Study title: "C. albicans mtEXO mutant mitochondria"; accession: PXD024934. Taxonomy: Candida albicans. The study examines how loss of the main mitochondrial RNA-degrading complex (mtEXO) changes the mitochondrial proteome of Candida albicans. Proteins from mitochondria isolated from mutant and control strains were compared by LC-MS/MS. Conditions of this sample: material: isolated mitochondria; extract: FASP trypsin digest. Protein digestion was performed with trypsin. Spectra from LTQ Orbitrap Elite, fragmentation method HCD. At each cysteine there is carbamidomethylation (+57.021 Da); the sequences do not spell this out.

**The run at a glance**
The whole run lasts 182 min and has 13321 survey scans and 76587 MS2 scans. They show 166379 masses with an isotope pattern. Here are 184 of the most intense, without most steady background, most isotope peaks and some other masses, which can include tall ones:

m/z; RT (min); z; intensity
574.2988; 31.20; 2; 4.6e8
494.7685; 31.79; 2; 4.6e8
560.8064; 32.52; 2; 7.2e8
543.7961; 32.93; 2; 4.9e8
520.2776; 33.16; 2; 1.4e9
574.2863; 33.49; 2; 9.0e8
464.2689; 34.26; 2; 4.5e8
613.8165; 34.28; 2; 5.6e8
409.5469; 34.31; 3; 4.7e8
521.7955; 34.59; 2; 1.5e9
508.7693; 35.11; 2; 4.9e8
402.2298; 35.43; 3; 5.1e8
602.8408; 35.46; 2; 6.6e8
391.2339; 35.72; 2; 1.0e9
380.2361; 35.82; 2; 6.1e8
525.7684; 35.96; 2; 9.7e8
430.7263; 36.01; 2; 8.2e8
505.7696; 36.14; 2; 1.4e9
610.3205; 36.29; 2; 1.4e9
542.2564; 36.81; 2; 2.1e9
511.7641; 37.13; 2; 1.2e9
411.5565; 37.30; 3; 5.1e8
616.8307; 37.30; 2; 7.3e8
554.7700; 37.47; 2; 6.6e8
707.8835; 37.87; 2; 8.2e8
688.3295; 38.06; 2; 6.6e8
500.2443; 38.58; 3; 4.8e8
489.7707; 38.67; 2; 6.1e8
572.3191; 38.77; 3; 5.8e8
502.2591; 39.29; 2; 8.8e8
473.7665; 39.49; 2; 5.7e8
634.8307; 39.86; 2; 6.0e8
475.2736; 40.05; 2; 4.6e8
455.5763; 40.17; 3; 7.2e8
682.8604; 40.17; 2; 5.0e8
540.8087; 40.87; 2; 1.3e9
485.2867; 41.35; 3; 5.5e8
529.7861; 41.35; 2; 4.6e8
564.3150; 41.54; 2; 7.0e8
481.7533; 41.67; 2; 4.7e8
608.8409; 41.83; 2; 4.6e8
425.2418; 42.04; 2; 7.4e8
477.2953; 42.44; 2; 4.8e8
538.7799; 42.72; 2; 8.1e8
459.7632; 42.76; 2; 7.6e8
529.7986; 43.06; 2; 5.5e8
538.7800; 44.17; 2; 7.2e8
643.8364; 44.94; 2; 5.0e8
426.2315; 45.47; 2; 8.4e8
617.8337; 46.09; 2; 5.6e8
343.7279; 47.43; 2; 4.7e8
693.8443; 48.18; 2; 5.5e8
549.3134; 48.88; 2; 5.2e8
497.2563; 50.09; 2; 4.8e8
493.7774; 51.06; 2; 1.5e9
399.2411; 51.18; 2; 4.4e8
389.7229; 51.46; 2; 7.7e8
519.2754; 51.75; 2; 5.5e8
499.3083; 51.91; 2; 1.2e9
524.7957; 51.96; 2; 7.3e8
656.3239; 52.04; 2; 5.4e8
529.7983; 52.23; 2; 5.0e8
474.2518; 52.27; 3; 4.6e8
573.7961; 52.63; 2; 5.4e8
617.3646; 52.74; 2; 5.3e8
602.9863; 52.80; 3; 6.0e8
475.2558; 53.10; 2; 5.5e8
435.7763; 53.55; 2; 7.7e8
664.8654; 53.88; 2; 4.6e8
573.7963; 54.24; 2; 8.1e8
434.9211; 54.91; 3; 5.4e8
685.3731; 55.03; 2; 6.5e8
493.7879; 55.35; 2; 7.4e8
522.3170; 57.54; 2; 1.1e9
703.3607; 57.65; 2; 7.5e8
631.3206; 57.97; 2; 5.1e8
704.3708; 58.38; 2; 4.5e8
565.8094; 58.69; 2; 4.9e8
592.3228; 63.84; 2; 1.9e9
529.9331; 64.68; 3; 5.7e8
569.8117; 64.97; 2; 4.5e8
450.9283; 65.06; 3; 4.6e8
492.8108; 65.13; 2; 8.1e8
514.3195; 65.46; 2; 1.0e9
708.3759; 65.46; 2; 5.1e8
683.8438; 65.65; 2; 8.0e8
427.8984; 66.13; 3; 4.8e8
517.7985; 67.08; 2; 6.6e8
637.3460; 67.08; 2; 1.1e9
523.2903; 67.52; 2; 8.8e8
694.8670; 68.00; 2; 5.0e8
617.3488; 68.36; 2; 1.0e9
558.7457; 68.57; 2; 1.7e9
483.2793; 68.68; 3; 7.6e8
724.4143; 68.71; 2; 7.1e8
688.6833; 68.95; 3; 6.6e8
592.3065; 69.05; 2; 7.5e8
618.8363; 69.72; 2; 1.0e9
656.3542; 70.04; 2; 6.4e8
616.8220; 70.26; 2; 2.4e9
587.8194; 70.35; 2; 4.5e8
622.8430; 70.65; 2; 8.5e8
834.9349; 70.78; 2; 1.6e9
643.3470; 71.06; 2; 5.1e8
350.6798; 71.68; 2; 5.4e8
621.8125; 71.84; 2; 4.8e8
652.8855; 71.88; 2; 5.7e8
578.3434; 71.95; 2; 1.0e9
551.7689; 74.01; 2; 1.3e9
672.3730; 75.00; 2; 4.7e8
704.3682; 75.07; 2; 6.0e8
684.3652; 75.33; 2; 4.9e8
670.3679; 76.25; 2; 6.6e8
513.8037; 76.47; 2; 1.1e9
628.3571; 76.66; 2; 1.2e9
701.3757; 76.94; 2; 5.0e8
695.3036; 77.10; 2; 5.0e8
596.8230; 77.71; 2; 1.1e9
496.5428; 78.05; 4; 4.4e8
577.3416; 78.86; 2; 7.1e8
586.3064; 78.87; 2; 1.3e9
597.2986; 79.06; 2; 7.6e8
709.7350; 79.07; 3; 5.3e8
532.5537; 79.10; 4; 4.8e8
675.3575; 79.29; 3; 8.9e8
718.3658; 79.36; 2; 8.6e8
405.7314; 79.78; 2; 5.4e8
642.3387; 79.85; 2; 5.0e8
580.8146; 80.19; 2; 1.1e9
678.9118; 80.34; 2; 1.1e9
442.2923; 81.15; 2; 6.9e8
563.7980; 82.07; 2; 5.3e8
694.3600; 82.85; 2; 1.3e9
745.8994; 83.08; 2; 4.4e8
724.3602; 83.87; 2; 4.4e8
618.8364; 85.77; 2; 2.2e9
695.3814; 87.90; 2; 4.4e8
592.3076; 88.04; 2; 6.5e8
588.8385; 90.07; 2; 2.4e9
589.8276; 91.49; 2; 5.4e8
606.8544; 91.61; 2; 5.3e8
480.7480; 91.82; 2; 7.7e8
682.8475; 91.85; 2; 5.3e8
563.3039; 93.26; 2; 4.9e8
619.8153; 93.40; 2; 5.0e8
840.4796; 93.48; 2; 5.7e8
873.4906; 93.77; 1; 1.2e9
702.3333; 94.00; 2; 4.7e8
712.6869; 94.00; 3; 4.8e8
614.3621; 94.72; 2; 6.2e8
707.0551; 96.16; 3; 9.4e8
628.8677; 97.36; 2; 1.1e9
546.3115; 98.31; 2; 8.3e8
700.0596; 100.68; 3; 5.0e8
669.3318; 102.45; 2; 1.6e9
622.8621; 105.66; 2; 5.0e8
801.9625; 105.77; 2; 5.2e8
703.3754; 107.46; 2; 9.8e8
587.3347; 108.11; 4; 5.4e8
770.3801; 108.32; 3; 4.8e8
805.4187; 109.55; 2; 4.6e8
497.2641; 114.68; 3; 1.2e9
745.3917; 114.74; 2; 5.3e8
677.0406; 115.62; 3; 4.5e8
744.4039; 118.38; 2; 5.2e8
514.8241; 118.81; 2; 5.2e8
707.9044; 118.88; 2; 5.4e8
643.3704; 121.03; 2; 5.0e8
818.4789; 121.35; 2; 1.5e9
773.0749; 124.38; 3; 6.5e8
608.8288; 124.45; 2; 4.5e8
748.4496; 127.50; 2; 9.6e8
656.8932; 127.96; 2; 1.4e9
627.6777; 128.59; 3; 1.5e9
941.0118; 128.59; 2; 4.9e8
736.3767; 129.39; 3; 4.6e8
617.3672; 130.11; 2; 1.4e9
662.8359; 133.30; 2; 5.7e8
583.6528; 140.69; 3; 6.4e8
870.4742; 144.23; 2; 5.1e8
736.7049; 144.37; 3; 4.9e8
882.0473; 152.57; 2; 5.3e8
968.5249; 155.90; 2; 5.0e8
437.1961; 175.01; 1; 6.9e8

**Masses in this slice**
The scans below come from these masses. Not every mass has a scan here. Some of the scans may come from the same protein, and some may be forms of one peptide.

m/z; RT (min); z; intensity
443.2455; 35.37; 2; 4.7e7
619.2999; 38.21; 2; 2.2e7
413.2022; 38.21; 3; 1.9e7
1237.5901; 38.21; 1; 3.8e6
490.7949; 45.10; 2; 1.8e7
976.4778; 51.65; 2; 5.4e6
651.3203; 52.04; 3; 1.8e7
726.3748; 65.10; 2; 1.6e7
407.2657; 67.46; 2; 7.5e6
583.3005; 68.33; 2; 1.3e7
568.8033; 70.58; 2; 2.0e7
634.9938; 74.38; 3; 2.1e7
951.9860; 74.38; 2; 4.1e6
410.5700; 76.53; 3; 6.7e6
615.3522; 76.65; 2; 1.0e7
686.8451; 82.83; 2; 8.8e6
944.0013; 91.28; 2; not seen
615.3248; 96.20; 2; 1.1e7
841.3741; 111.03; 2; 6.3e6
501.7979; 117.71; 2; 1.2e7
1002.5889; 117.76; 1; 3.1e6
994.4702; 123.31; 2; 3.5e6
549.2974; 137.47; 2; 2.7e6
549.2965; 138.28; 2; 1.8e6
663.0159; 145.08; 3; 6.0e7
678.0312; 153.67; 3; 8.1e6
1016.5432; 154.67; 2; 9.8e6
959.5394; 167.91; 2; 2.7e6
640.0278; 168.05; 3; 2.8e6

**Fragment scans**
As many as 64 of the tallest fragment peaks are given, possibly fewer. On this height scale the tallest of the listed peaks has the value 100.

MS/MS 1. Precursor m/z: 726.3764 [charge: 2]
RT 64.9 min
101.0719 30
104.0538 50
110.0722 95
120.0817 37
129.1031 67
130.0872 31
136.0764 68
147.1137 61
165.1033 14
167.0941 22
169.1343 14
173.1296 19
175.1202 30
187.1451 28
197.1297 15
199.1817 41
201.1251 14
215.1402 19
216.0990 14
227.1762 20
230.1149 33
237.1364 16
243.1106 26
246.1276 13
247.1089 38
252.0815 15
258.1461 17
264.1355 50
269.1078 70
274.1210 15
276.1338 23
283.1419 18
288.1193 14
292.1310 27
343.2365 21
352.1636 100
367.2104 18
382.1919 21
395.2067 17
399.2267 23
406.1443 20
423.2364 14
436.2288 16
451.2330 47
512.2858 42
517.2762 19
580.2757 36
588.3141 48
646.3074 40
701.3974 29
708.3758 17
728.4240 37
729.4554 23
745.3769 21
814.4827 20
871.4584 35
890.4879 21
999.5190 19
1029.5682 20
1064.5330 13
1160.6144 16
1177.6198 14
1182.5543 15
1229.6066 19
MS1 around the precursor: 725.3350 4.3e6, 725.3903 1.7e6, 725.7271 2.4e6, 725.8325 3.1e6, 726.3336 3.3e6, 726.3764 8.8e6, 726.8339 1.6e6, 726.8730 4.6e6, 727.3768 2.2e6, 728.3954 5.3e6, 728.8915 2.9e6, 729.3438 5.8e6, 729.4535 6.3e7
Fragment annotation: 101.0719 a_1, 104.0538 Imm-M, 129.1031 y_1-H2O, 130.0872 y_1-NH3, 136.0764 Imm-Y, 147.1137 y_1, 258.1461 y_2-NH3, 264.1355 a_2, 274.1210 b_2-H2O, 292.1310 b_2, 406.1443 b_3-NH3, 517.2762 y_4, 588.3141 y_5, 701.3974 y_6, 814.4827 y_7, 1029.5682 y_9, 1160.6144 y_10
Suggested sequence: QYMSQLIANQQK (confidence 0.99)
From: Uncharacterized protein (CAALFM_C105660CA, A0A1D8PDK7)

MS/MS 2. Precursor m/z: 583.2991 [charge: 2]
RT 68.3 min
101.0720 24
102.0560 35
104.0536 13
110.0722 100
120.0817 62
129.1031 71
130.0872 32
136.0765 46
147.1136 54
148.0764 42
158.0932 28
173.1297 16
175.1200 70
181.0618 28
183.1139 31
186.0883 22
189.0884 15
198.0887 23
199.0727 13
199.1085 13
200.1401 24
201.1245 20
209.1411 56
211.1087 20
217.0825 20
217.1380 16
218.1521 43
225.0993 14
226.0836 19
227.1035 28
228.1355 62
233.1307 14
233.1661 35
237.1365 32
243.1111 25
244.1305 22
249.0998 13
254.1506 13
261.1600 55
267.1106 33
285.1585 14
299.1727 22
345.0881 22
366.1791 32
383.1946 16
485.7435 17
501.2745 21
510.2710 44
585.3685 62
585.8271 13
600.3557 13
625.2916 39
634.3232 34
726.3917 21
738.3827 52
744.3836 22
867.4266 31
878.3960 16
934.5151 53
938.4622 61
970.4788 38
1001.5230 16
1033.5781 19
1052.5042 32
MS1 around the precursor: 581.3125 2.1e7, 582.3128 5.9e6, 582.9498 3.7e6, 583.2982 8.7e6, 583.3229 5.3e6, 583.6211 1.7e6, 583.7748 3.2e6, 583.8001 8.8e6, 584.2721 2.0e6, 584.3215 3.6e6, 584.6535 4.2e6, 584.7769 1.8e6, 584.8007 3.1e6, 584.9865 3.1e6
Fragment annotation: 102.0560 Imm-E, 120.0817 Imm-F, 158.0932 y_1-NH3, 175.1200 y_1, 200.1401 a_2, 211.1087 b_2-NH3, 228.1355 b_2, 299.1727 b_3, 510.2710 y_4, 625.2916 y_5, 738.3827 y_6, 867.4266 y_7, 938.4622 y_8, 1052.5042 y_9
Suggested sequence: INAELDTFSR (confidence 0.99)
From: Uncharacterized protein (CAALFM_C105660CA, A0A1D8PDK7)

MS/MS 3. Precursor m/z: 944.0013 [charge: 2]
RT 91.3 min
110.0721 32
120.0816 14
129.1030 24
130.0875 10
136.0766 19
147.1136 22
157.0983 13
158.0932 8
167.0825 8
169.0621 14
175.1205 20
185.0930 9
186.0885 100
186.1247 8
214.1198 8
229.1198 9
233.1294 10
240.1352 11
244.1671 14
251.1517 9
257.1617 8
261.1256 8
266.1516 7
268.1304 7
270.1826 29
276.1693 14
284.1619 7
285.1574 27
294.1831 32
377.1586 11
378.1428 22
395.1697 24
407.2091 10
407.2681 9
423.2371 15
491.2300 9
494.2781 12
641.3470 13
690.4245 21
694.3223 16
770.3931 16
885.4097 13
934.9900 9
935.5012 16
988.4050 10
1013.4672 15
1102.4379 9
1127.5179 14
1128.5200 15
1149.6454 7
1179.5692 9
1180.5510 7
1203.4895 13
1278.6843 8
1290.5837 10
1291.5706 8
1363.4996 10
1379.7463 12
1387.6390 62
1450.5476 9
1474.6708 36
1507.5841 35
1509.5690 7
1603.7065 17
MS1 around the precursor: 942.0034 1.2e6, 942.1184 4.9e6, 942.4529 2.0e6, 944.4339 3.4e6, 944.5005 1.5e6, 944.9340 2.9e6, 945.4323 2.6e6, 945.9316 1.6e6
Fragment annotation: 110.0721 Imm-H, 120.0816 Imm-F, 129.1030 y_1-H2O, 130.0875 y_1-NH3, 147.1136 y_1, 266.1516 int PSV-H2O, 284.1619 int PSV, 294.1831 y_2, 377.1586 b_3-H2O, 378.1428 b_3-NH3, 395.1697 b_3, 407.2681 y_3, 491.2300 b_4-NH3, 690.4245 y_6, 934.9900 p-H2O++, 1149.6454 y_11, 1179.5692 b_11-H2O, 1180.5510 b_11-NH3, 1379.7463 y_13
Suggested sequence: QEHLTEGSTLTPSVIFK (confidence 0.99)
From: Uncharacterized protein (CAALFM_C105660CA, A0A1D8PDK7)
Probably co-isolated: ANVESPYNQDEFAFTR, 2+, precursor 944.43. Ions: 175.1205 y_1, 186.0885 b_2, 276.1693 y_2, 285.1574 b_3, 423.2371 y_3, 494.2781 y_4, 641.3470 y_5, 770.3931 y_6, 885.4097 y_7, 1127.5179 y_9, 1290.5837 y_10, 1387.6390 y_11, 1474.6708 y_12, 1603.7065 y_13

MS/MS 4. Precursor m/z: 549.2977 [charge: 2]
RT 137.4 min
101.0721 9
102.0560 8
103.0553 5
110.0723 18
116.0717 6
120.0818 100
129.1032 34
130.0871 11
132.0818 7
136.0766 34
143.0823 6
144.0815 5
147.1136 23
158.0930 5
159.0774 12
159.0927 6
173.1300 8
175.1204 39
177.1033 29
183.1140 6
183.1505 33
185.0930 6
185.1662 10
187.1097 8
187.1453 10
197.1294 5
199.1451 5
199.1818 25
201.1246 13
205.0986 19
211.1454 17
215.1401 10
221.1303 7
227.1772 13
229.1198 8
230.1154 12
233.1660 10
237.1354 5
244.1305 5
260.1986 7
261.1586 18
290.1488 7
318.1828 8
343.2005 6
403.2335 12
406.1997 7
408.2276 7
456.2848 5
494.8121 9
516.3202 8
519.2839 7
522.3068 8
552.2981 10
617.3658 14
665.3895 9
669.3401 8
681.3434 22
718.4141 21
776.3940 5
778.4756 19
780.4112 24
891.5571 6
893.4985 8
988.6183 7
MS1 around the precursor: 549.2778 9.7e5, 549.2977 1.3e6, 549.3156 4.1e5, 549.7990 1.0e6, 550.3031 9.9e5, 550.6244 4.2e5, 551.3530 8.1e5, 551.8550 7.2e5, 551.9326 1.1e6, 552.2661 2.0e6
Fragment annotation: 102.0560 Imm-E, 120.0818 Imm-F, 158.0930 y_1-NH3, 175.1204 y_1, 177.1033 a_2, 205.0986 b_2, 318.1828 b_3, 552.2981 y_4, 681.3434 y_5, 780.4112 y_6, 893.4985 y_7
Suggested sequence: GFLVEMFVR (confidence 0.99)
From: Uncharacterized protein (CAALFM_C105660CA, A0A1D8PDK7)

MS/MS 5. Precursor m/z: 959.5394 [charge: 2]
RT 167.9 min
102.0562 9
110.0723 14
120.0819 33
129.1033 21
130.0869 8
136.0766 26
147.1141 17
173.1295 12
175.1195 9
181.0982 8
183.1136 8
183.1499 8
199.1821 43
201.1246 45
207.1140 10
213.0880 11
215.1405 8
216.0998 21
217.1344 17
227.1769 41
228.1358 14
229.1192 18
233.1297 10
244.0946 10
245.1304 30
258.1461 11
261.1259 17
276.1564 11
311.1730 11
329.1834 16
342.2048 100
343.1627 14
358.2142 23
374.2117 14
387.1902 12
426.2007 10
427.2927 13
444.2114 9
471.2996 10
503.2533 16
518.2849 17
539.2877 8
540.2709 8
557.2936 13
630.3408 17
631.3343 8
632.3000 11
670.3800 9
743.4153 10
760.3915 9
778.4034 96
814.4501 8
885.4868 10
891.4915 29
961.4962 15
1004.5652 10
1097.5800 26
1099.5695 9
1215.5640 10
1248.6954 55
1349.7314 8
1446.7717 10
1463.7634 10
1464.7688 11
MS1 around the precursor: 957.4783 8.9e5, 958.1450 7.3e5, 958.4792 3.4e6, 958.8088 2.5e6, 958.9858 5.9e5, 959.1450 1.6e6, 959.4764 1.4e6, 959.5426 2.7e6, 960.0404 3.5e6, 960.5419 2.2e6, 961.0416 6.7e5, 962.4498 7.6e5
Fragment annotation: 102.0562 Imm-E, 120.0819 Imm-F, 129.1033 y_1-H2O, 130.0869 y_1-NH3, 136.0766 Imm-Y, 147.1141 y_1, 199.1821 a_2, 201.1246 int LD-CO, 216.0998 int NT, 217.1344 int PF-CO, 227.1769 b_2, 228.1358 int IN, 229.1192 int LD, 233.1297 int PY-CO, 245.1304 int PF, 258.1461 y_2-H2O, 261.1259 int PY, 276.1564 y_2, 311.1730 int INT-H2O, 329.1834 int INT, 342.2048 b_3, 343.1627 int DIN, 358.2142 int PFI, 374.2117 int LPY, 387.1902 y_3-H2O, 444.2114 int DINT, 471.2996 int PFIL, 503.2533 int PYLE, 518.2849 y_4, 632.3000 int PYLEE, 670.3800 b_6, 760.3915 y_6-H2O, 778.4034 y_6, 891.4915 y_7, 1004.5652 y_8, 1248.6954 y_10, 1349.7314 y_11, 1446.7717 y_12-NH3
Suggested sequence: LLDINTPFILPYLEEK (confidence 0.99)
From: Uncharacterized protein (CAALFM_C105660CA, A0A1D8PDK7)

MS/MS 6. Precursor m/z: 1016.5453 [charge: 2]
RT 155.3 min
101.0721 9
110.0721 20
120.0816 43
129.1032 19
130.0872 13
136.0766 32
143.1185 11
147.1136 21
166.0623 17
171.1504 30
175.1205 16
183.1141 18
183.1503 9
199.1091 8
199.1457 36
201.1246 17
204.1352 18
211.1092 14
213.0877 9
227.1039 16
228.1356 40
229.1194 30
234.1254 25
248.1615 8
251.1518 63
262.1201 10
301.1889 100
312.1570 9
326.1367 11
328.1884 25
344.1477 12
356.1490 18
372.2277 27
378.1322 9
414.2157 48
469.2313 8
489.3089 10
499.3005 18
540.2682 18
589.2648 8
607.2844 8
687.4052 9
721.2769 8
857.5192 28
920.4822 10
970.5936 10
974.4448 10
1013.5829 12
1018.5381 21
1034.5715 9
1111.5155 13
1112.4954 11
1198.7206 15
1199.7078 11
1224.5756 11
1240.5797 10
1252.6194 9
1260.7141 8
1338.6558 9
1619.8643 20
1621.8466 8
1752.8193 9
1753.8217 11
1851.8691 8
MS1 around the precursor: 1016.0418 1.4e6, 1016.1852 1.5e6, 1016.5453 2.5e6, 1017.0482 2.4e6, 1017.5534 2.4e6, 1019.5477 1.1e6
Fragment annotation: 120.0816 Imm-F, 129.1032 y_1-H2O, 130.0872 y_1-NH3, 147.1136 y_1, 204.1352 y_2, 211.1092 b_2-NH3, 228.1356 b_2, 301.1889 y_3, 326.1367 int DEV-H2O, 328.1884 int VDL, 344.1477 int DEV, 372.2277 y_4, 378.1322 int FDD, 687.4052 y_7, 857.5192 y_9, 970.5936 y_10, 1198.7206 y_12
Suggested sequence: INFDDEVDLIGLTTLAPGK selected as M+1 (confidence 0.90)
From: Aconitate hydratase, mitochondrial (ACO1, P82611)

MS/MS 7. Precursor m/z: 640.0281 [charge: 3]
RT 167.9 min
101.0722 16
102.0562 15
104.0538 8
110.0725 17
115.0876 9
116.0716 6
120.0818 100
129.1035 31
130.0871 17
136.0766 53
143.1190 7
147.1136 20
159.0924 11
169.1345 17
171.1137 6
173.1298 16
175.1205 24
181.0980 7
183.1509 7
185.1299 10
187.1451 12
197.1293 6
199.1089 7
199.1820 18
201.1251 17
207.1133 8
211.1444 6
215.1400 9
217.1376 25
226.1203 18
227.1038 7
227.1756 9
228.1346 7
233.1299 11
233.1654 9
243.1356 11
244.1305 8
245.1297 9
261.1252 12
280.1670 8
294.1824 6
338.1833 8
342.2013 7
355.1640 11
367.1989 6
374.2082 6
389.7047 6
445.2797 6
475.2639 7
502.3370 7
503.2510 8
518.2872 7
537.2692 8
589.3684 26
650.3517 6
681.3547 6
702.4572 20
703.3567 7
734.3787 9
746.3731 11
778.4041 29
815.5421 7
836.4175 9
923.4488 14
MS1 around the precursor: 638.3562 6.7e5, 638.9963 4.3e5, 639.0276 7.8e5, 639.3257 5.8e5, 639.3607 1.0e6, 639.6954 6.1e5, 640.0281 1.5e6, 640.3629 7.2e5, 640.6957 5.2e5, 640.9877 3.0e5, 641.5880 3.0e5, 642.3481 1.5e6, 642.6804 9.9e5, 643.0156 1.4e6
The same neutral mass as scan 5, in a different charge state and at about the same time. Shared peaks include scan 5's b_2, b_3, y_1, y_4 and y_6.
Fragment annotation: 102.0562 Imm-E, 120.0818 Imm-F, 129.1035 y_1-H2O, 130.0871 y_1-NH3, 136.0766 Imm-Y, 147.1136 y_1, 199.1820 a_2, 227.1756 b_2, 342.2013 b_3, 374.2082 int LPY, 389.7047 y_6++, 503.2510 int PYLE, 518.2872 y_4, 681.3547 y_5, 778.4041 y_6
Suggested sequence: LLDINTPFILPYLEEK (confidence 0.90)
From: Uncharacterized protein (CAALFM_C105660CA, A0A1D8PDK7)
Probably co-isolated: DKYPELPQELLSTLLR, 3+, precursor 639.03. Ions: 175.1205 y_1, 244.1305 b_2, 502.3370 y_4, 589.3684 y_5, 702.4572 y_6, 746.3731 b_6, 815.5421 y_7

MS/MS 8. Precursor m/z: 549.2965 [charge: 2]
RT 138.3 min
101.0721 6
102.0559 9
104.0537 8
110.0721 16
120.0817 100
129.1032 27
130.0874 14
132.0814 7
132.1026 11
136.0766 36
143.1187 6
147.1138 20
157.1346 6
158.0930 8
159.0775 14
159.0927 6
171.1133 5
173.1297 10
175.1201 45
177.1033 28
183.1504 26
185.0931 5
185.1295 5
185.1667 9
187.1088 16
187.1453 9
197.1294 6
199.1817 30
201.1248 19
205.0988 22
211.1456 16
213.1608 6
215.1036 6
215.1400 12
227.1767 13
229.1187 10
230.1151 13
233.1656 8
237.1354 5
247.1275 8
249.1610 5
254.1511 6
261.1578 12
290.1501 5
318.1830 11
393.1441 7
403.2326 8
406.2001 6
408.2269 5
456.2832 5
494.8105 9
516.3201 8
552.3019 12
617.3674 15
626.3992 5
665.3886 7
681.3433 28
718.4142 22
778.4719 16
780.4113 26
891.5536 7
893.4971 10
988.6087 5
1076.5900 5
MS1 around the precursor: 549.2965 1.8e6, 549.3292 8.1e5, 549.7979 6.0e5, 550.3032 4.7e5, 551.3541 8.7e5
Same precursor as scan 4. Recurring here: scan 4's b_2, b_3, y_1, y_4, y_5, y_6 and y_7.
Fragment annotation: 102.0559 Imm-E, 104.0537 Imm-M, 120.0817 Imm-F, 158.0930 y_1-NH3, 175.1201 y_1, 177.1033 a_2, 205.0988 b_2, 318.1830 b_3, 552.3019 y_4, 681.3433 y_5, 780.4113 y_6, 893.4971 y_7
Suggested sequence: GFLVEMFVR (confidence 0.99)
From: Uncharacterized protein (CAALFM_C105660CA, A0A1D8PDK7)

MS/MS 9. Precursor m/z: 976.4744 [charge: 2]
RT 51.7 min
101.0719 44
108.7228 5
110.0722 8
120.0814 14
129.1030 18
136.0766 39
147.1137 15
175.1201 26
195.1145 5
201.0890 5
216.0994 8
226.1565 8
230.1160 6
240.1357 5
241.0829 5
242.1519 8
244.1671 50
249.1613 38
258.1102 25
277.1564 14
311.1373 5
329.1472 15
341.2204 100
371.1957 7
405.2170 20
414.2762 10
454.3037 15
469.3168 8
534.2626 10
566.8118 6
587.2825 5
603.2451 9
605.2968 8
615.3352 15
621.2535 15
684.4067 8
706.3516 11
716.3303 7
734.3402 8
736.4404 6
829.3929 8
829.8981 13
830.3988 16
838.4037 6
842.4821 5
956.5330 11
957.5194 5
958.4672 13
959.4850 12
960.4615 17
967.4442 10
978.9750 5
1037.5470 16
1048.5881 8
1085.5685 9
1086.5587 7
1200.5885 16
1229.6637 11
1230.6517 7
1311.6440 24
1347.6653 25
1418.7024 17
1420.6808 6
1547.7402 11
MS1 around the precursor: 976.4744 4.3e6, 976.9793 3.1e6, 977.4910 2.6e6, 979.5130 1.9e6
Fragment annotation: 101.0719 Imm-Q, 120.0814 Imm-F, 129.1030 y_1-H2O, 136.0766 Imm-Y, 147.1137 y_1, 195.1145 int PP, 201.0890 int EA, 216.0994 int SQ, 226.1565 y_2-H2O, 230.1160 int QE-CO, 242.1519 int LQ, 244.1671 y_2, 249.1613 a_2, 258.1102 int QE, 277.1564 b_2, 311.1373 int QEA-H2O, 329.1472 int QEA, 341.2204 y_3, 371.1957 int LQE, 405.2170 b_3, 469.3168 y_4, 534.2626 b_4, 587.2825 b_5-H2O, 605.2968 b_5, 684.4067 y_6, 829.3929 y_15-H2O++, 829.8981 y_15-NH3++, 830.3988 y_15-NH3++ M+1, 838.4037 y_15++, 842.4821 y_8, 956.5330 y_9, 1085.5685 y_10, 1200.5885 y_11, 1347.6653 y_12, 1418.7024 y_13, 1547.7402 y_14
Suggested sequence: YLQEAFDENSASQKPPK (confidence 0.99)
From: Uncharacterized protein (CAALFM_C105660CA, A0A1D8PDK7)

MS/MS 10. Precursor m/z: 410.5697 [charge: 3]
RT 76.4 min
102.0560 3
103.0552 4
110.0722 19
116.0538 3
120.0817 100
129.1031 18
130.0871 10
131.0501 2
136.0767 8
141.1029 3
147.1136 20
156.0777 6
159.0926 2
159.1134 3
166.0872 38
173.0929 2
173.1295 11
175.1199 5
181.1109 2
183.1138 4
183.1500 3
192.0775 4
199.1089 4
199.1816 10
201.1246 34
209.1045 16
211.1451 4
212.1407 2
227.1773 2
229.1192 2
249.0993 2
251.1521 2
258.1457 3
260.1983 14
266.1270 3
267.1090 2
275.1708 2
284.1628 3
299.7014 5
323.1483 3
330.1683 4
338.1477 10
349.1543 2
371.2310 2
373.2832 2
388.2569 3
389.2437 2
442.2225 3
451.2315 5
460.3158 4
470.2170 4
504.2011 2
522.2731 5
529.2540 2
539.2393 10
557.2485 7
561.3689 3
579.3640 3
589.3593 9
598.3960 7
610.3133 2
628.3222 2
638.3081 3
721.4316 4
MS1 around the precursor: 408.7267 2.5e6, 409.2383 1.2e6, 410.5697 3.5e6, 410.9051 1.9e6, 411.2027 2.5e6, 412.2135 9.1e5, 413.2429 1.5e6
Fragment annotation: 102.0560 Imm-E, 110.0722 Imm-H, 120.0817 Imm-F, 129.1031 y_1-H2O, 130.0871 y_1-NH3, 147.1136 y_1, 173.0929 a_2, 173.1295 int SI-CO, 183.1138 int SI-H2O, 199.1816 int II-CO, 201.1246 int SI, 227.1773 int II, 249.0993 int EH-H2O, 251.1521 int HI, 260.1983 y_2, 267.1090 int EH, 338.1477 b_3, 373.2832 y_3, 451.2315 b_4, 460.3158 y_4, 522.2731 b_5, 561.3689 y_5
Suggested sequence: AEHIAFTSIIK (confidence 0.95)
From: Uncharacterized protein (CAALFM_C105660CA, A0A1D8PDK7)

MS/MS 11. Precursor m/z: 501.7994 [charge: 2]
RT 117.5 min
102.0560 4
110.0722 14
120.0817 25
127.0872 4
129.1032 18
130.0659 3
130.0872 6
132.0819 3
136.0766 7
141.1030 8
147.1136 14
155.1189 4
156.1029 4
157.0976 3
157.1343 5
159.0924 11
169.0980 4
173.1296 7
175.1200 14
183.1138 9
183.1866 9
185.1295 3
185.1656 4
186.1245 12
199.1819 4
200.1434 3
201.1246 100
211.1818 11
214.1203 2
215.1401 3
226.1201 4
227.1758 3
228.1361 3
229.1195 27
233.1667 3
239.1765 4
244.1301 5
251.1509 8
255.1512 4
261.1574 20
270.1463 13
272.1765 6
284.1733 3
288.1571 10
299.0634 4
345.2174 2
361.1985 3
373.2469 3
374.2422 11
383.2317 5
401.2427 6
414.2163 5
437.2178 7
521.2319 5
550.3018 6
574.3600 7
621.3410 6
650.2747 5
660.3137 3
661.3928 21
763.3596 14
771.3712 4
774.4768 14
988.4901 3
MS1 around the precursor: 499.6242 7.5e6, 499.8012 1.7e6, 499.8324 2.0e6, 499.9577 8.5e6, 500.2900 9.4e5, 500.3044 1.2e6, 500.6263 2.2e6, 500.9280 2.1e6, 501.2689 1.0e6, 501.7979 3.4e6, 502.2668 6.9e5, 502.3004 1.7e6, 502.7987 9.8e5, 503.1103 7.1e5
Fragment annotation: 129.1032 y_1-H2O, 130.0872 y_1-NH3, 147.1136 y_1, 201.1246 a_2, 229.1195 b_2, 244.1301 y_2-NH3, 261.1574 y_2, 270.1463 int LSS-H2O, 288.1571 int LSS, 374.2422 y_3, 401.2427 int LLSS, 574.3600 y_5, 661.3928 y_6, 774.4768 y_7
Suggested sequence: DLLSSIINK (confidence 0.99)
From: Uncharacterized protein (CAALFM_C105660CA, A0A1D8PDK7)
Probably co-isolated: IHYIDELALFDR, 3+, precursor 502.27. Ions: 175.1200 y_1, 251.1509 b_2, 414.2163 b_3, 437.2178 y_3, 550.3018 y_4, 621.3410 y_5, 771.3712 b_6

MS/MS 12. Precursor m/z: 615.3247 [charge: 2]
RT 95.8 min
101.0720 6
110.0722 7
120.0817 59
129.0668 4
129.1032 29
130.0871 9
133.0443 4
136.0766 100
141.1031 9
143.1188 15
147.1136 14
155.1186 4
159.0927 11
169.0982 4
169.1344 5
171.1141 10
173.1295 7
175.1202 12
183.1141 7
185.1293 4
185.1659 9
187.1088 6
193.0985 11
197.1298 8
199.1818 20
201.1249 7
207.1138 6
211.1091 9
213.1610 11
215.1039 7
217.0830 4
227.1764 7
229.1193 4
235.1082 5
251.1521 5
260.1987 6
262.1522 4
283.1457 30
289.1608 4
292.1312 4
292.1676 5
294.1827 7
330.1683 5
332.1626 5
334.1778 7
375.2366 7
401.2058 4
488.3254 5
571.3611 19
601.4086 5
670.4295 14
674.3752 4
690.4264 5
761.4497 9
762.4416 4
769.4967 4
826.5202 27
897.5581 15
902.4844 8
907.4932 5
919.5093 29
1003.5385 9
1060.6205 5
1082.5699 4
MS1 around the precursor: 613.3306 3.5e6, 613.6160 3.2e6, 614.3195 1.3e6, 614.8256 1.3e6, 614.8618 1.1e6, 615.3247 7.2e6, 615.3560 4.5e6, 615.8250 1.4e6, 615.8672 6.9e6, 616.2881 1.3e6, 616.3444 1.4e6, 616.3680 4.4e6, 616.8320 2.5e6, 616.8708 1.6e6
Fragment annotation: 120.0817 Imm-F, 133.0443 Imm-C(cam), 136.0766 Imm-Y, 175.1202 y_1, 262.1522 y_2, 283.1457 a_2, 375.2366 y_3, 488.3254 y_4, 601.4086 y_5, 761.4497 y_6, 902.4844 y_8-NH3, 919.5093 y_8, 1082.5699 y_9
Suggested sequence: FYGTCLLISR (confidence 0.99)
From: Uncharacterized protein (CAALFM_C105660CA, A0A1D8PDK7)
Probably co-isolated: GIYAGVVPVSLR, 2+, precursor 615.87. Ions: 171.1141 b_2, 334.1778 b_3, 571.3611 y_5, 670.4295 y_6, 769.4967 y_7, 826.5202 y_8, 897.5581 y_9, 1060.6205 y_10

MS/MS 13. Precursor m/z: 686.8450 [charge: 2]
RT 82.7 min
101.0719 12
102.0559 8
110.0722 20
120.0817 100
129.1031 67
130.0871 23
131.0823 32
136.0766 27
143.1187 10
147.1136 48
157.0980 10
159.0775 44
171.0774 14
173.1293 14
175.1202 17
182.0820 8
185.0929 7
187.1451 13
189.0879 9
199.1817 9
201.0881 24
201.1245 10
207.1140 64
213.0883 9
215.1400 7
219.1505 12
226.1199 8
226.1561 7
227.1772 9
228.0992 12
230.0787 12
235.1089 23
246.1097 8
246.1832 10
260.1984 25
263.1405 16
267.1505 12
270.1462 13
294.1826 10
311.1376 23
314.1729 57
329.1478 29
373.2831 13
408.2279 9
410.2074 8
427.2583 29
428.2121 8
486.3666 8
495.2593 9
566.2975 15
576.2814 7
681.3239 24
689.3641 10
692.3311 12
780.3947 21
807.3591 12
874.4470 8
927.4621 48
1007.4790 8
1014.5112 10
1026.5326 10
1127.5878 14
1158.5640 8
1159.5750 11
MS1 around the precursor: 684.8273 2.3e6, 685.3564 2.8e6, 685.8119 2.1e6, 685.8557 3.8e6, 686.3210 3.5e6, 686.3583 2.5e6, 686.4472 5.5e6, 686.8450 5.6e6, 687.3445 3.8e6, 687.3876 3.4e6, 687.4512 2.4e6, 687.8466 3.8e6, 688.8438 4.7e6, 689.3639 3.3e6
Fragment annotation: 120.0817 Imm-F, 129.1031 y_1-H2O, 130.0871 y_1-NH3, 131.0823 a_2, 147.1136 y_1, 159.0775 b_2, 228.0992 b_3-H2O, 246.1097 b_3, 294.1826 y_2, 329.1478 b_4-H2O, 408.2279 y_3, 428.2121 b_5-H2O, 495.2593 y_4, 566.2975 y_5, 681.3239 y_6, 780.3947 y_7, 927.4621 y_8, 1026.5326 y_9, 1127.5878 y_10
Suggested sequence: SASTVFVDASNFK (confidence 0.99)
From: Uncharacterized protein (CAALFM_C105660CA, A0A1D8PDK7)

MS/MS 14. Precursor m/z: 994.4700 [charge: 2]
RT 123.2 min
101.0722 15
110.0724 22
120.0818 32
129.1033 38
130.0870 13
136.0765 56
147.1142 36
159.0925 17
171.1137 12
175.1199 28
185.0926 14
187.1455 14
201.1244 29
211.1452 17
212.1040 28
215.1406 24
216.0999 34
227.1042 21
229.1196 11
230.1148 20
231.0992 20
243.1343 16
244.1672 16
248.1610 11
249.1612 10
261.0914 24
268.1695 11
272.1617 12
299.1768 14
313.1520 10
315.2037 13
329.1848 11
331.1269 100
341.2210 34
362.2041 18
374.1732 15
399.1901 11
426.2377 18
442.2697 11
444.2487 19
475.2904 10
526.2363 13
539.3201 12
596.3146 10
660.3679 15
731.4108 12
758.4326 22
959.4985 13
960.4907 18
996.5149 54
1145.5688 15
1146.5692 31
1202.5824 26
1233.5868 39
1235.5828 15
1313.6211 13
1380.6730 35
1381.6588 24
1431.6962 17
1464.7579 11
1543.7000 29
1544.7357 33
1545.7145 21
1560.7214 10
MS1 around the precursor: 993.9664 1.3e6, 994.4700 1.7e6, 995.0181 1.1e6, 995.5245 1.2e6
Fragment annotation: 120.0818 Imm-F, 136.0765 Imm-Y, 159.0925 Imm-W, 175.1199 y_1, 216.0999 b_2, 331.1269 b_3, 341.2210 int INI, 758.4326 y_6, 960.4907 y_8, 1146.5692 y_10, 1233.5868 y_11, 1380.6730 y_12, 1543.7000 y_13
Suggested sequence: TNDIYFSGESDGINIWR selected as M+1 (confidence 0.99)
From: Uncharacterized protein (CAALFM_C105660CA, A0A1D8PDK7)

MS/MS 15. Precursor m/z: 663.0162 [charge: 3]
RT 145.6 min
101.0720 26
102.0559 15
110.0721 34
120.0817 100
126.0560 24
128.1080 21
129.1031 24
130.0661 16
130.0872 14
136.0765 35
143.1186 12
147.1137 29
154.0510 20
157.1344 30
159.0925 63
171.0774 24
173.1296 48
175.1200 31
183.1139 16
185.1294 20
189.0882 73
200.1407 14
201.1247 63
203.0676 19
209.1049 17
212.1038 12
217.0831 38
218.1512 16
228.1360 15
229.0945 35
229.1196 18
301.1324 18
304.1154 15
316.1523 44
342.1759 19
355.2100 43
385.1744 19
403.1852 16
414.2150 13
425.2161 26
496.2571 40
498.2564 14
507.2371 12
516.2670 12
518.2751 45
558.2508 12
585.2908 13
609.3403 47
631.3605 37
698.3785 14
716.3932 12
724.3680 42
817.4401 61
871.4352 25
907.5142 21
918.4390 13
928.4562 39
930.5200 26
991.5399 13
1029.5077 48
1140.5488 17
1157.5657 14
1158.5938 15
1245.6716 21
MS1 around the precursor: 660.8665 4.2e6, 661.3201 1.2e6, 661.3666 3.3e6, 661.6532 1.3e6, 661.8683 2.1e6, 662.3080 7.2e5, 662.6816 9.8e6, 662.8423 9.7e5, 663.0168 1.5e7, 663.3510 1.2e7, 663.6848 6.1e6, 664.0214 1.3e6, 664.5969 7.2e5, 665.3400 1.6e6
Fragment annotation: 102.0559 Imm-E, 110.0721 Imm-H, 129.1031 y_1-H2O, 130.0872 y_1-NH3, 136.0765 Imm-Y, 147.1137 y_1, 159.0925 Imm-W, 189.0882 a_2, 200.1407 y_2-H2O, 201.1247 y_2-NH3, 217.0831 b_2, 218.1512 y_2, 316.1523 int LSD, 355.2100 y_3, 414.2150 int LYH, 518.2751 y_4, 558.2508 b_5, 631.3605 y_5, 724.3680 b_7-H2O, 817.4401 y_6, 930.5200 y_7, 1245.6716 y_10
Suggested sequence: SENNLALSDLLWLYHAK (confidence 0.99)
From: Uncharacterized protein (CAALFM_C105660CA, A0A1D8PDK7)
Probably co-isolated: VTSDISLIQTGFDIASYR, 3+, precursor 662.68. Ions: 175.1200 y_1, 403.1852 b_4, 425.2161 y_3, 496.2571 y_4, 516.2670 b_5, 609.3403 y_5, 871.4352 y_7, 928.4562 y_8, 1029.5077 y_9, 1157.5657 y_10

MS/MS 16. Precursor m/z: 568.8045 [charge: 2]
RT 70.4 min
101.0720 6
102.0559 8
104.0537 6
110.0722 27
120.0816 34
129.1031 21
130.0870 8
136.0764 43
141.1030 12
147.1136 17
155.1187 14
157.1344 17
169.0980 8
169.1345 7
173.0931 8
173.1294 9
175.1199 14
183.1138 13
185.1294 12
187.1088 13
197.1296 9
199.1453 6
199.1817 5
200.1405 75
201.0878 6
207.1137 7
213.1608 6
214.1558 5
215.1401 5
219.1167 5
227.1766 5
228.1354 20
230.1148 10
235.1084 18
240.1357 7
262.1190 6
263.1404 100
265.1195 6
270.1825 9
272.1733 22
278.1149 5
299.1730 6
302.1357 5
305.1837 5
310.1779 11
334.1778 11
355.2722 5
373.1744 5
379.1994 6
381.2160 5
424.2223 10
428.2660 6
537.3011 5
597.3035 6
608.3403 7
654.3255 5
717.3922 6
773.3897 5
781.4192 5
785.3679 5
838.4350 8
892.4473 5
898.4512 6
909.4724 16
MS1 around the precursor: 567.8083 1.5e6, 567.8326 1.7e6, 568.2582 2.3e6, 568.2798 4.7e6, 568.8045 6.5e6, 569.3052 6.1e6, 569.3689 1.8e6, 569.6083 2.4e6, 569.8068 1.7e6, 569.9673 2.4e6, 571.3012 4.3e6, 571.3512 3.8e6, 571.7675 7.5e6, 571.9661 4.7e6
Fragment annotation: 102.0559 Imm-E, 129.1031 y_1-H2O, 130.0870 y_1-NH3, 136.0764 Imm-Y, 147.1136 y_1, 200.1405 a_2, 228.1354 b_2, 299.1730 b_3, 302.1357 int ATE, 310.1779 y_2, 373.1744 int ATEA, 424.2223 y_3, 537.3011 y_4, 608.3403 y_5, 838.4350 y_7, 892.4473 y_8-NH3, 909.4724 y_8
Suggested sequence: NIATEALNYK (confidence 0.99)
From: Uncharacterized protein (CAALFM_C105660CA, A0A1D8PDK7)

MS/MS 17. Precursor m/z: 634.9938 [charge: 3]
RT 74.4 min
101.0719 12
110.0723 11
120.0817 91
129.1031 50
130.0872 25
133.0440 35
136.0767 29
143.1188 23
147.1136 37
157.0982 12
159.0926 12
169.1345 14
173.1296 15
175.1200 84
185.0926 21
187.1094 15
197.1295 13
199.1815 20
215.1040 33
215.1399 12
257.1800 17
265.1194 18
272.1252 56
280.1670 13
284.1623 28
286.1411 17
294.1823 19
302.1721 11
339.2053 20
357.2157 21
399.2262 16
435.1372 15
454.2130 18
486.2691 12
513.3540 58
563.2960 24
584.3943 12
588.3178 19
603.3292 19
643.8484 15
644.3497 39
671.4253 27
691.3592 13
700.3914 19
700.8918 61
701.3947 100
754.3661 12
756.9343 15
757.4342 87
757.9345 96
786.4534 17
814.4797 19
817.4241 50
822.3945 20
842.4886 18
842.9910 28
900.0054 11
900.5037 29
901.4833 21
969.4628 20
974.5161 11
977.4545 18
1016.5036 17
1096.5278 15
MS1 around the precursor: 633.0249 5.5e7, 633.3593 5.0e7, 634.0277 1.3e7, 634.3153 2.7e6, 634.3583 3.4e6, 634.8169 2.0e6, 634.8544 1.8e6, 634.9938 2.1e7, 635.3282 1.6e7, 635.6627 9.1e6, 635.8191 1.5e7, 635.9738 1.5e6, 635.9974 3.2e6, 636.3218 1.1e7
Fragment annotation: 101.0719 Imm-Q, 120.0817 Imm-F, 169.1345 a_2, 175.1200 y_1, 197.1295 b_2, 257.1800 y_4++, 284.1623 b_3, 399.2262 int PSLT, 513.3540 y_4, 584.3943 y_5, 671.4253 y_6, 786.4534 y_7, 901.4833 y_8, 1016.5036 y_9
Suggested sequence: VPSLTFNQDDDSAPLKR (confidence 0.99)
From: Uncharacterized protein (CAALFM_C105660CA, A0A1D8PDK7)
Probably co-isolated: STLFMQPQYR, 2+, precursor 635.82. Ions: 302.1721 b_3, 563.2960 y_4, 691.3592 y_5, 822.3945 y_6, 969.4628 y_7

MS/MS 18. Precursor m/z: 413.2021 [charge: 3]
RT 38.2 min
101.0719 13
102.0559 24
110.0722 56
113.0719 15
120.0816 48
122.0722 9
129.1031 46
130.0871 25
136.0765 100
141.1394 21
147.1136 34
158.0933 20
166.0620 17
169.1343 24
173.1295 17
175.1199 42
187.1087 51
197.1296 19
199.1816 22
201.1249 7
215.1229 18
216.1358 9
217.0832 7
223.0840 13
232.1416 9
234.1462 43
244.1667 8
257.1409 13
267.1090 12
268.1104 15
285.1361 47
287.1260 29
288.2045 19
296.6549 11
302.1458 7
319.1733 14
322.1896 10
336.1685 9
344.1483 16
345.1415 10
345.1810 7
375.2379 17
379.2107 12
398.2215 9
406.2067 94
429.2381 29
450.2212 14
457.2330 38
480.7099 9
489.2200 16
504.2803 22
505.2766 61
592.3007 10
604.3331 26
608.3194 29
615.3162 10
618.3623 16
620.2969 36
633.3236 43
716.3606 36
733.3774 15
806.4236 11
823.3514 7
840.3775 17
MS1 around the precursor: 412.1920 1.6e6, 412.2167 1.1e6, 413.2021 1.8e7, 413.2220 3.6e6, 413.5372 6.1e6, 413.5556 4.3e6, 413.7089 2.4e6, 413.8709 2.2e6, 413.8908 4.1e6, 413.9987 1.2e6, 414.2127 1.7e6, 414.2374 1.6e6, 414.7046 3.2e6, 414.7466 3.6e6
Fragment annotation: 102.0559 Imm-E, 110.0722 Imm-H, 120.0816 Imm-F, 129.1031 y_1-H2O, 130.0871 y_1-NH3, 147.1136 y_1, 216.1358 y_2-H2O, 234.1462 y_2, 345.1810 y_3-H2O, 398.2215 b_3, 450.2212 y_4, 480.7099 y_8-NH3++, 489.2200 y_8++, 823.3514 y_7-NH3, 840.3775 y_7
Suggested sequence: IFHEFNSESK (confidence 0.99)
From: Uncharacterized protein (CAALFM_C105660CA, A0A1D8PDK7)

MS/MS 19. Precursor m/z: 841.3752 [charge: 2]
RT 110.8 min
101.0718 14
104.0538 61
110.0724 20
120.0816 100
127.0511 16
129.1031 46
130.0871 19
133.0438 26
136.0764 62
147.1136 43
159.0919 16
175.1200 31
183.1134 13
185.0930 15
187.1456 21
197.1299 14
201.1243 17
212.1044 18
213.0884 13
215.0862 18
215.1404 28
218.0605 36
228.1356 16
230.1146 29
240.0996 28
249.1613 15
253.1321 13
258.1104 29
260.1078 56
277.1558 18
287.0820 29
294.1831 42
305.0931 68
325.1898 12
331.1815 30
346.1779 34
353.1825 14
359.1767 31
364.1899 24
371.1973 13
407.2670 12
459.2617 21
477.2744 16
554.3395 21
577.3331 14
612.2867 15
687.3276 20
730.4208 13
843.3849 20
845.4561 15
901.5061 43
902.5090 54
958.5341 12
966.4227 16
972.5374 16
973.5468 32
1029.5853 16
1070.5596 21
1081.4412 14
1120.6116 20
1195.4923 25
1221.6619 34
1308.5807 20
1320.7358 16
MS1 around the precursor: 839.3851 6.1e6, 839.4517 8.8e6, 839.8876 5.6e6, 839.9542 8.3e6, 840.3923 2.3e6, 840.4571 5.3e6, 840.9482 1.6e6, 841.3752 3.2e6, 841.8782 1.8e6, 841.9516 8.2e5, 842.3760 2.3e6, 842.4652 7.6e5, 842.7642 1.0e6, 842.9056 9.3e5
Fragment annotation: 120.0816 Imm-F, 129.1031 y_1-H2O, 130.0871 y_1-NH3, 133.0438 a_1, 147.1136 y_1, 218.0605 b_2, 277.1558 y_2-NH3, 287.0820 b_3-H2O, 294.1831 y_2, 305.0931 b_3, 407.2670 y_3, 554.3395 y_4, 1070.5596 y_9
Suggested sequence: CGSFCSTNDVFIFK (confidence 0.99)
From: Uncharacterized protein (CAALFM_C105660CA, A0A1D8PDK7)

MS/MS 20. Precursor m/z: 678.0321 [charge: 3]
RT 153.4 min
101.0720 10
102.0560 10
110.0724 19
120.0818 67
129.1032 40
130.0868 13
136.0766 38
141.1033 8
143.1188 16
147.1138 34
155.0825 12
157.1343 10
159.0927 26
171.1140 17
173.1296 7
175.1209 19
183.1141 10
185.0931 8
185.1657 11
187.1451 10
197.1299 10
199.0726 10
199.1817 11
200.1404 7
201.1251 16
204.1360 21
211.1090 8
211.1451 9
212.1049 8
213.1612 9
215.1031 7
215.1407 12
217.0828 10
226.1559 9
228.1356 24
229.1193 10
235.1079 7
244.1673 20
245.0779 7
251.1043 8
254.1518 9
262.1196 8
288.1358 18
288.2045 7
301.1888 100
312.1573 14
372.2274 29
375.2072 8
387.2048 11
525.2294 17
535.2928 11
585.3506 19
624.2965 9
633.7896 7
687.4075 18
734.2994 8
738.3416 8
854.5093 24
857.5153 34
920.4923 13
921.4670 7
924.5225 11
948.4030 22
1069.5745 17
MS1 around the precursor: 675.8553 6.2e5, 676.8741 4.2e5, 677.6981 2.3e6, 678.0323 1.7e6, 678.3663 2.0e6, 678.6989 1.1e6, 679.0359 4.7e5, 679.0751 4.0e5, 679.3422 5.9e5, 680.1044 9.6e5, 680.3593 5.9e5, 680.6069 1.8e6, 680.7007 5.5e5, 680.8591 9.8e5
Fragment annotation: 102.0560 Imm-E, 120.0818 Imm-F, 129.1032 y_1-H2O, 130.0868 y_1-NH3, 147.1138 y_1, 200.1404 a_2, 204.1360 y_2, 211.1090 b_2-NH3, 228.1356 b_2, 301.1888 y_3, 372.2274 y_4, 375.2072 b_3, 687.4075 y_7, 734.2994 b_6, 857.5153 y_9, 948.4030 b_8
Suggested sequence: INFDDEVDLIGLTTLAPGK selected as M+1 (confidence 0.90)
From: Aconitate hydratase, mitochondrial (ACO1, P82611)

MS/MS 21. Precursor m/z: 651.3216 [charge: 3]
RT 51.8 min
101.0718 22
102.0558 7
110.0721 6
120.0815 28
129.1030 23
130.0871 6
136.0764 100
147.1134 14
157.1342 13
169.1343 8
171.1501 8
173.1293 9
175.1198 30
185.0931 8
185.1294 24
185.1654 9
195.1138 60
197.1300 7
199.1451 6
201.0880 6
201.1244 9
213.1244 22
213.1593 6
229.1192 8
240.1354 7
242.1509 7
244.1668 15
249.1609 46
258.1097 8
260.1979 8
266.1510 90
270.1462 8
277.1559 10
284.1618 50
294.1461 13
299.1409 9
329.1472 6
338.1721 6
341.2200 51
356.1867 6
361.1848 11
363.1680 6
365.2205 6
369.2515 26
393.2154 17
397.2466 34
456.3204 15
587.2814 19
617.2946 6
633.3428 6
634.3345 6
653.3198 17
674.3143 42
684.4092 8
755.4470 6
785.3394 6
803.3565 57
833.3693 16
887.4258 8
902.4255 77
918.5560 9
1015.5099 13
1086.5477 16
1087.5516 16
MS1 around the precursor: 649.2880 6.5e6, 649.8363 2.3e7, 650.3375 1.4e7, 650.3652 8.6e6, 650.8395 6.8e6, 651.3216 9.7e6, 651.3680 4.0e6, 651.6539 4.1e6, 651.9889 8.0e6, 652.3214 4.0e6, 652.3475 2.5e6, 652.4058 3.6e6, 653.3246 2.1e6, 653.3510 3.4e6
The same neutral mass as scan 9, at another charge and at about the same time. Shared peaks include scan 9's b_2, y_1, y_2, y_3 and y_6.
Fragment annotation: 101.0718 Imm-Q, 102.0558 Imm-E, 120.0815 Imm-F, 129.1030 y_1-H2O, 130.0871 y_1-NH3, 136.0764 Imm-Y, 147.1134 y_1, 244.1668 y_2, 249.1609 a_2, 277.1559 b_2, 329.1472 int QEA, 341.2200 y_3, 587.2814 b_5-H2O, 684.4092 y_6, 755.4470 y_7
Suggested sequence: YLQEAFDENSASQKPPK (confidence 0.90)
From: Uncharacterized protein (CAALFM_C105660CA, A0A1D8PDK7)

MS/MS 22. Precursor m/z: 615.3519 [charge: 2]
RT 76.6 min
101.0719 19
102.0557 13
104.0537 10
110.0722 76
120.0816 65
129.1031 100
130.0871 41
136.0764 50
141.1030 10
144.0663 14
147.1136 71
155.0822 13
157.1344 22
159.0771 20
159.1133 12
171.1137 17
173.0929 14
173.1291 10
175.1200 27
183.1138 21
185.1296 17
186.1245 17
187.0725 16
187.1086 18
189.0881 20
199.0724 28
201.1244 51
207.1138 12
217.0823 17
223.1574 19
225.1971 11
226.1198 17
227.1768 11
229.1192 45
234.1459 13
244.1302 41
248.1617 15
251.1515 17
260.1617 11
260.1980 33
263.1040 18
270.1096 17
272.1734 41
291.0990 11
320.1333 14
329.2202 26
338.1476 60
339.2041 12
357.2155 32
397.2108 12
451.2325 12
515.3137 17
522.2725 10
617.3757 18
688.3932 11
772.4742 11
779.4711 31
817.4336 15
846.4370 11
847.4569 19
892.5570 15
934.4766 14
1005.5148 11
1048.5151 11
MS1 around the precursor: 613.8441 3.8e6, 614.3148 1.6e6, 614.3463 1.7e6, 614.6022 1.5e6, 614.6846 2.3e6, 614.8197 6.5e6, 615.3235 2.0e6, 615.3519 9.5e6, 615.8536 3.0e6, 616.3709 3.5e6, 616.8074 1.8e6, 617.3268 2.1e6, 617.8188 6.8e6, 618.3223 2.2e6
Same neutral mass as scan 10, at another charge and at about the same time. Recurring here: that scan's b_3, b_4, b_5, y_1 and y_2.
Fragment annotation: 102.0557 Imm-E, 110.0722 Imm-H, 120.0816 Imm-F, 129.1031 y_1-H2O, 130.0871 y_1-NH3, 147.1136 y_1, 173.0929 a_2, 260.1980 y_2, 320.1333 b_3-H2O, 338.1476 b_3, 451.2325 b_4, 515.3137 y_9++, 522.2725 b_5, 779.4711 y_7, 892.5570 y_8
Suggested sequence: AEHIAFTSIIK (confidence 0.99)
From: Uncharacterized protein (CAALFM_C105660CA, A0A1D8PDK7)

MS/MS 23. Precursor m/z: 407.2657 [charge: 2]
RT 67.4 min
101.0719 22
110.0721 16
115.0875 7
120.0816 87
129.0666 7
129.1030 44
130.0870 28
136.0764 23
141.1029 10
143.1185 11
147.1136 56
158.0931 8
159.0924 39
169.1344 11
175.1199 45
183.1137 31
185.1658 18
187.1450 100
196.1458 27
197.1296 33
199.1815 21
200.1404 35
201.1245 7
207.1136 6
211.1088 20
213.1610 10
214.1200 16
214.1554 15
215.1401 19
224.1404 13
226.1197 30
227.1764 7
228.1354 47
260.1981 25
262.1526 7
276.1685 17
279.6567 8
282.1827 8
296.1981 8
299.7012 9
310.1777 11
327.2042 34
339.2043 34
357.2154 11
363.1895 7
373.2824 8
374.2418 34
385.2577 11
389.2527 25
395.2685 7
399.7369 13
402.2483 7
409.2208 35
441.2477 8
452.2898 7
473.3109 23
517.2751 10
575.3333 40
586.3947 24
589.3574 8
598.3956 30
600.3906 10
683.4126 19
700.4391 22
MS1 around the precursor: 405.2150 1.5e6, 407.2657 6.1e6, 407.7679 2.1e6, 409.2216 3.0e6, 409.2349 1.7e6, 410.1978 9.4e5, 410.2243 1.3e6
Fragment annotation: 129.1030 y_1-H2O, 130.0870 y_1-NH3, 147.1136 y_1, 200.1404 a_2, 211.1088 b_2-NH3, 228.1354 b_2, 260.1981 y_2, 327.2042 int NLV, 357.2154 y_3-NH3, 374.2418 y_3, 441.2477 int NLVN, 473.3109 y_4, 586.3947 y_5, 683.4126 y_6-NH3, 700.4391 y_6
Suggested sequence: LNLVNIK (confidence 0.90); else LNIVNLK (confidence 0.10)
From: Uncharacterized protein (CAALFM_C105660CA, A0A1D8PDK7)

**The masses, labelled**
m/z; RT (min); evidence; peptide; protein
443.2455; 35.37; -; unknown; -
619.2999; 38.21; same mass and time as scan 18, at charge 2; IFHEFNSESK; Uncharacterized protein (A0A1D8PDK7)
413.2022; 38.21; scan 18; IFHEFNSESK; Uncharacterized protein (A0A1D8PDK7)
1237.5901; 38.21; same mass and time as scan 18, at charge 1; IFHEFNSESK; Uncharacterized protein (A0A1D8PDK7)
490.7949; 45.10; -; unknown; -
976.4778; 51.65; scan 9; YLQEAFDENSASQKPPK; Uncharacterized protein (A0A1D8PDK7)
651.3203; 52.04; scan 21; YLQEAFDENSASQKPPK; Uncharacterized protein (A0A1D8PDK7)
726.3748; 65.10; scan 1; QYMSQLIANQQK; Uncharacterized protein (A0A1D8PDK7)
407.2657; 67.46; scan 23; LNLVNIK; Uncharacterized protein (A0A1D8PDK7)
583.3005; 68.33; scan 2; INAELDTFSR; Uncharacterized protein (A0A1D8PDK7)
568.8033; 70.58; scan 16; NIATEALNYK; Uncharacterized protein (A0A1D8PDK7)
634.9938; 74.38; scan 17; VPSLTFNQDDDSAPLKR; Uncharacterized protein (A0A1D8PDK7)
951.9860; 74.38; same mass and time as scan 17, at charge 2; VPSLTFNQDDDSAPLKR; Uncharacterized protein (A0A1D8PDK7)
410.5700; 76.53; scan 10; AEHIAFTSIIK; Uncharacterized protein (A0A1D8PDK7)
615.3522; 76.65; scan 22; AEHIAFTSIIK; Uncharacterized protein (A0A1D8PDK7)
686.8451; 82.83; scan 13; SASTVFVDASNFK; Uncharacterized protein (A0A1D8PDK7)
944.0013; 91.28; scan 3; QEHLTEGSTLTPSVIFK; Uncharacterized protein (A0A1D8PDK7)
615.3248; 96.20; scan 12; FYGTCLLISR; Uncharacterized protein (A0A1D8PDK7)
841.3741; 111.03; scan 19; CGSFCSTNDVFIFK; Uncharacterized protein (A0A1D8PDK7)
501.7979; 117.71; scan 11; DLLSSIINK; Uncharacterized protein (A0A1D8PDK7)
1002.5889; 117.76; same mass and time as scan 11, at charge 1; DLLSSIINK; Uncharacterized protein (A0A1D8PDK7)
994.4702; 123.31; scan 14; TNDIYFSGESDGINIWR selected as M+1; Uncharacterized protein (A0A1D8PDK7)
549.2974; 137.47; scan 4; GFLVEMFVR; Uncharacterized protein (A0A1D8PDK7)
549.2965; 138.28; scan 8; GFLVEMFVR; Uncharacterized protein (A0A1D8PDK7)
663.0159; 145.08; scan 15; SENNLALSDLLWLYHAK; Uncharacterized protein (A0A1D8PDK7)
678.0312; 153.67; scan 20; INFDDEVDLIGLTTLAPGK selected as M+1; ACO1
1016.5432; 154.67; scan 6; INFDDEVDLIGLTTLAPGK selected as M+1; ACO1
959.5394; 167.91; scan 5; LLDINTPFILPYLEEK; Uncharacterized protein (A0A1D8PDK7)
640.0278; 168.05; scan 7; LLDINTPFILPYLEEK; Uncharacterized protein (A0A1D8PDK7)

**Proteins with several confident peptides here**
- Scans 1, 2, 3, 4, 5, 7, 8, 9, 10, 11, 12, 13, 14, 15, 16, 17, 18, 19, 21, 22 and 23: 17 peptides of Uncharacterized protein (CAALFM_C105660CA, A0A1D8PDK7). These scans cover residues 272-288, 374-403, 462-468, 478-487, 490-501, 714-723, 814-824, 886-894, 913-926, 1001-1017, 1095-1127, 1212-1221, 1268-1277 and 1317-1342 of its 1426 residues.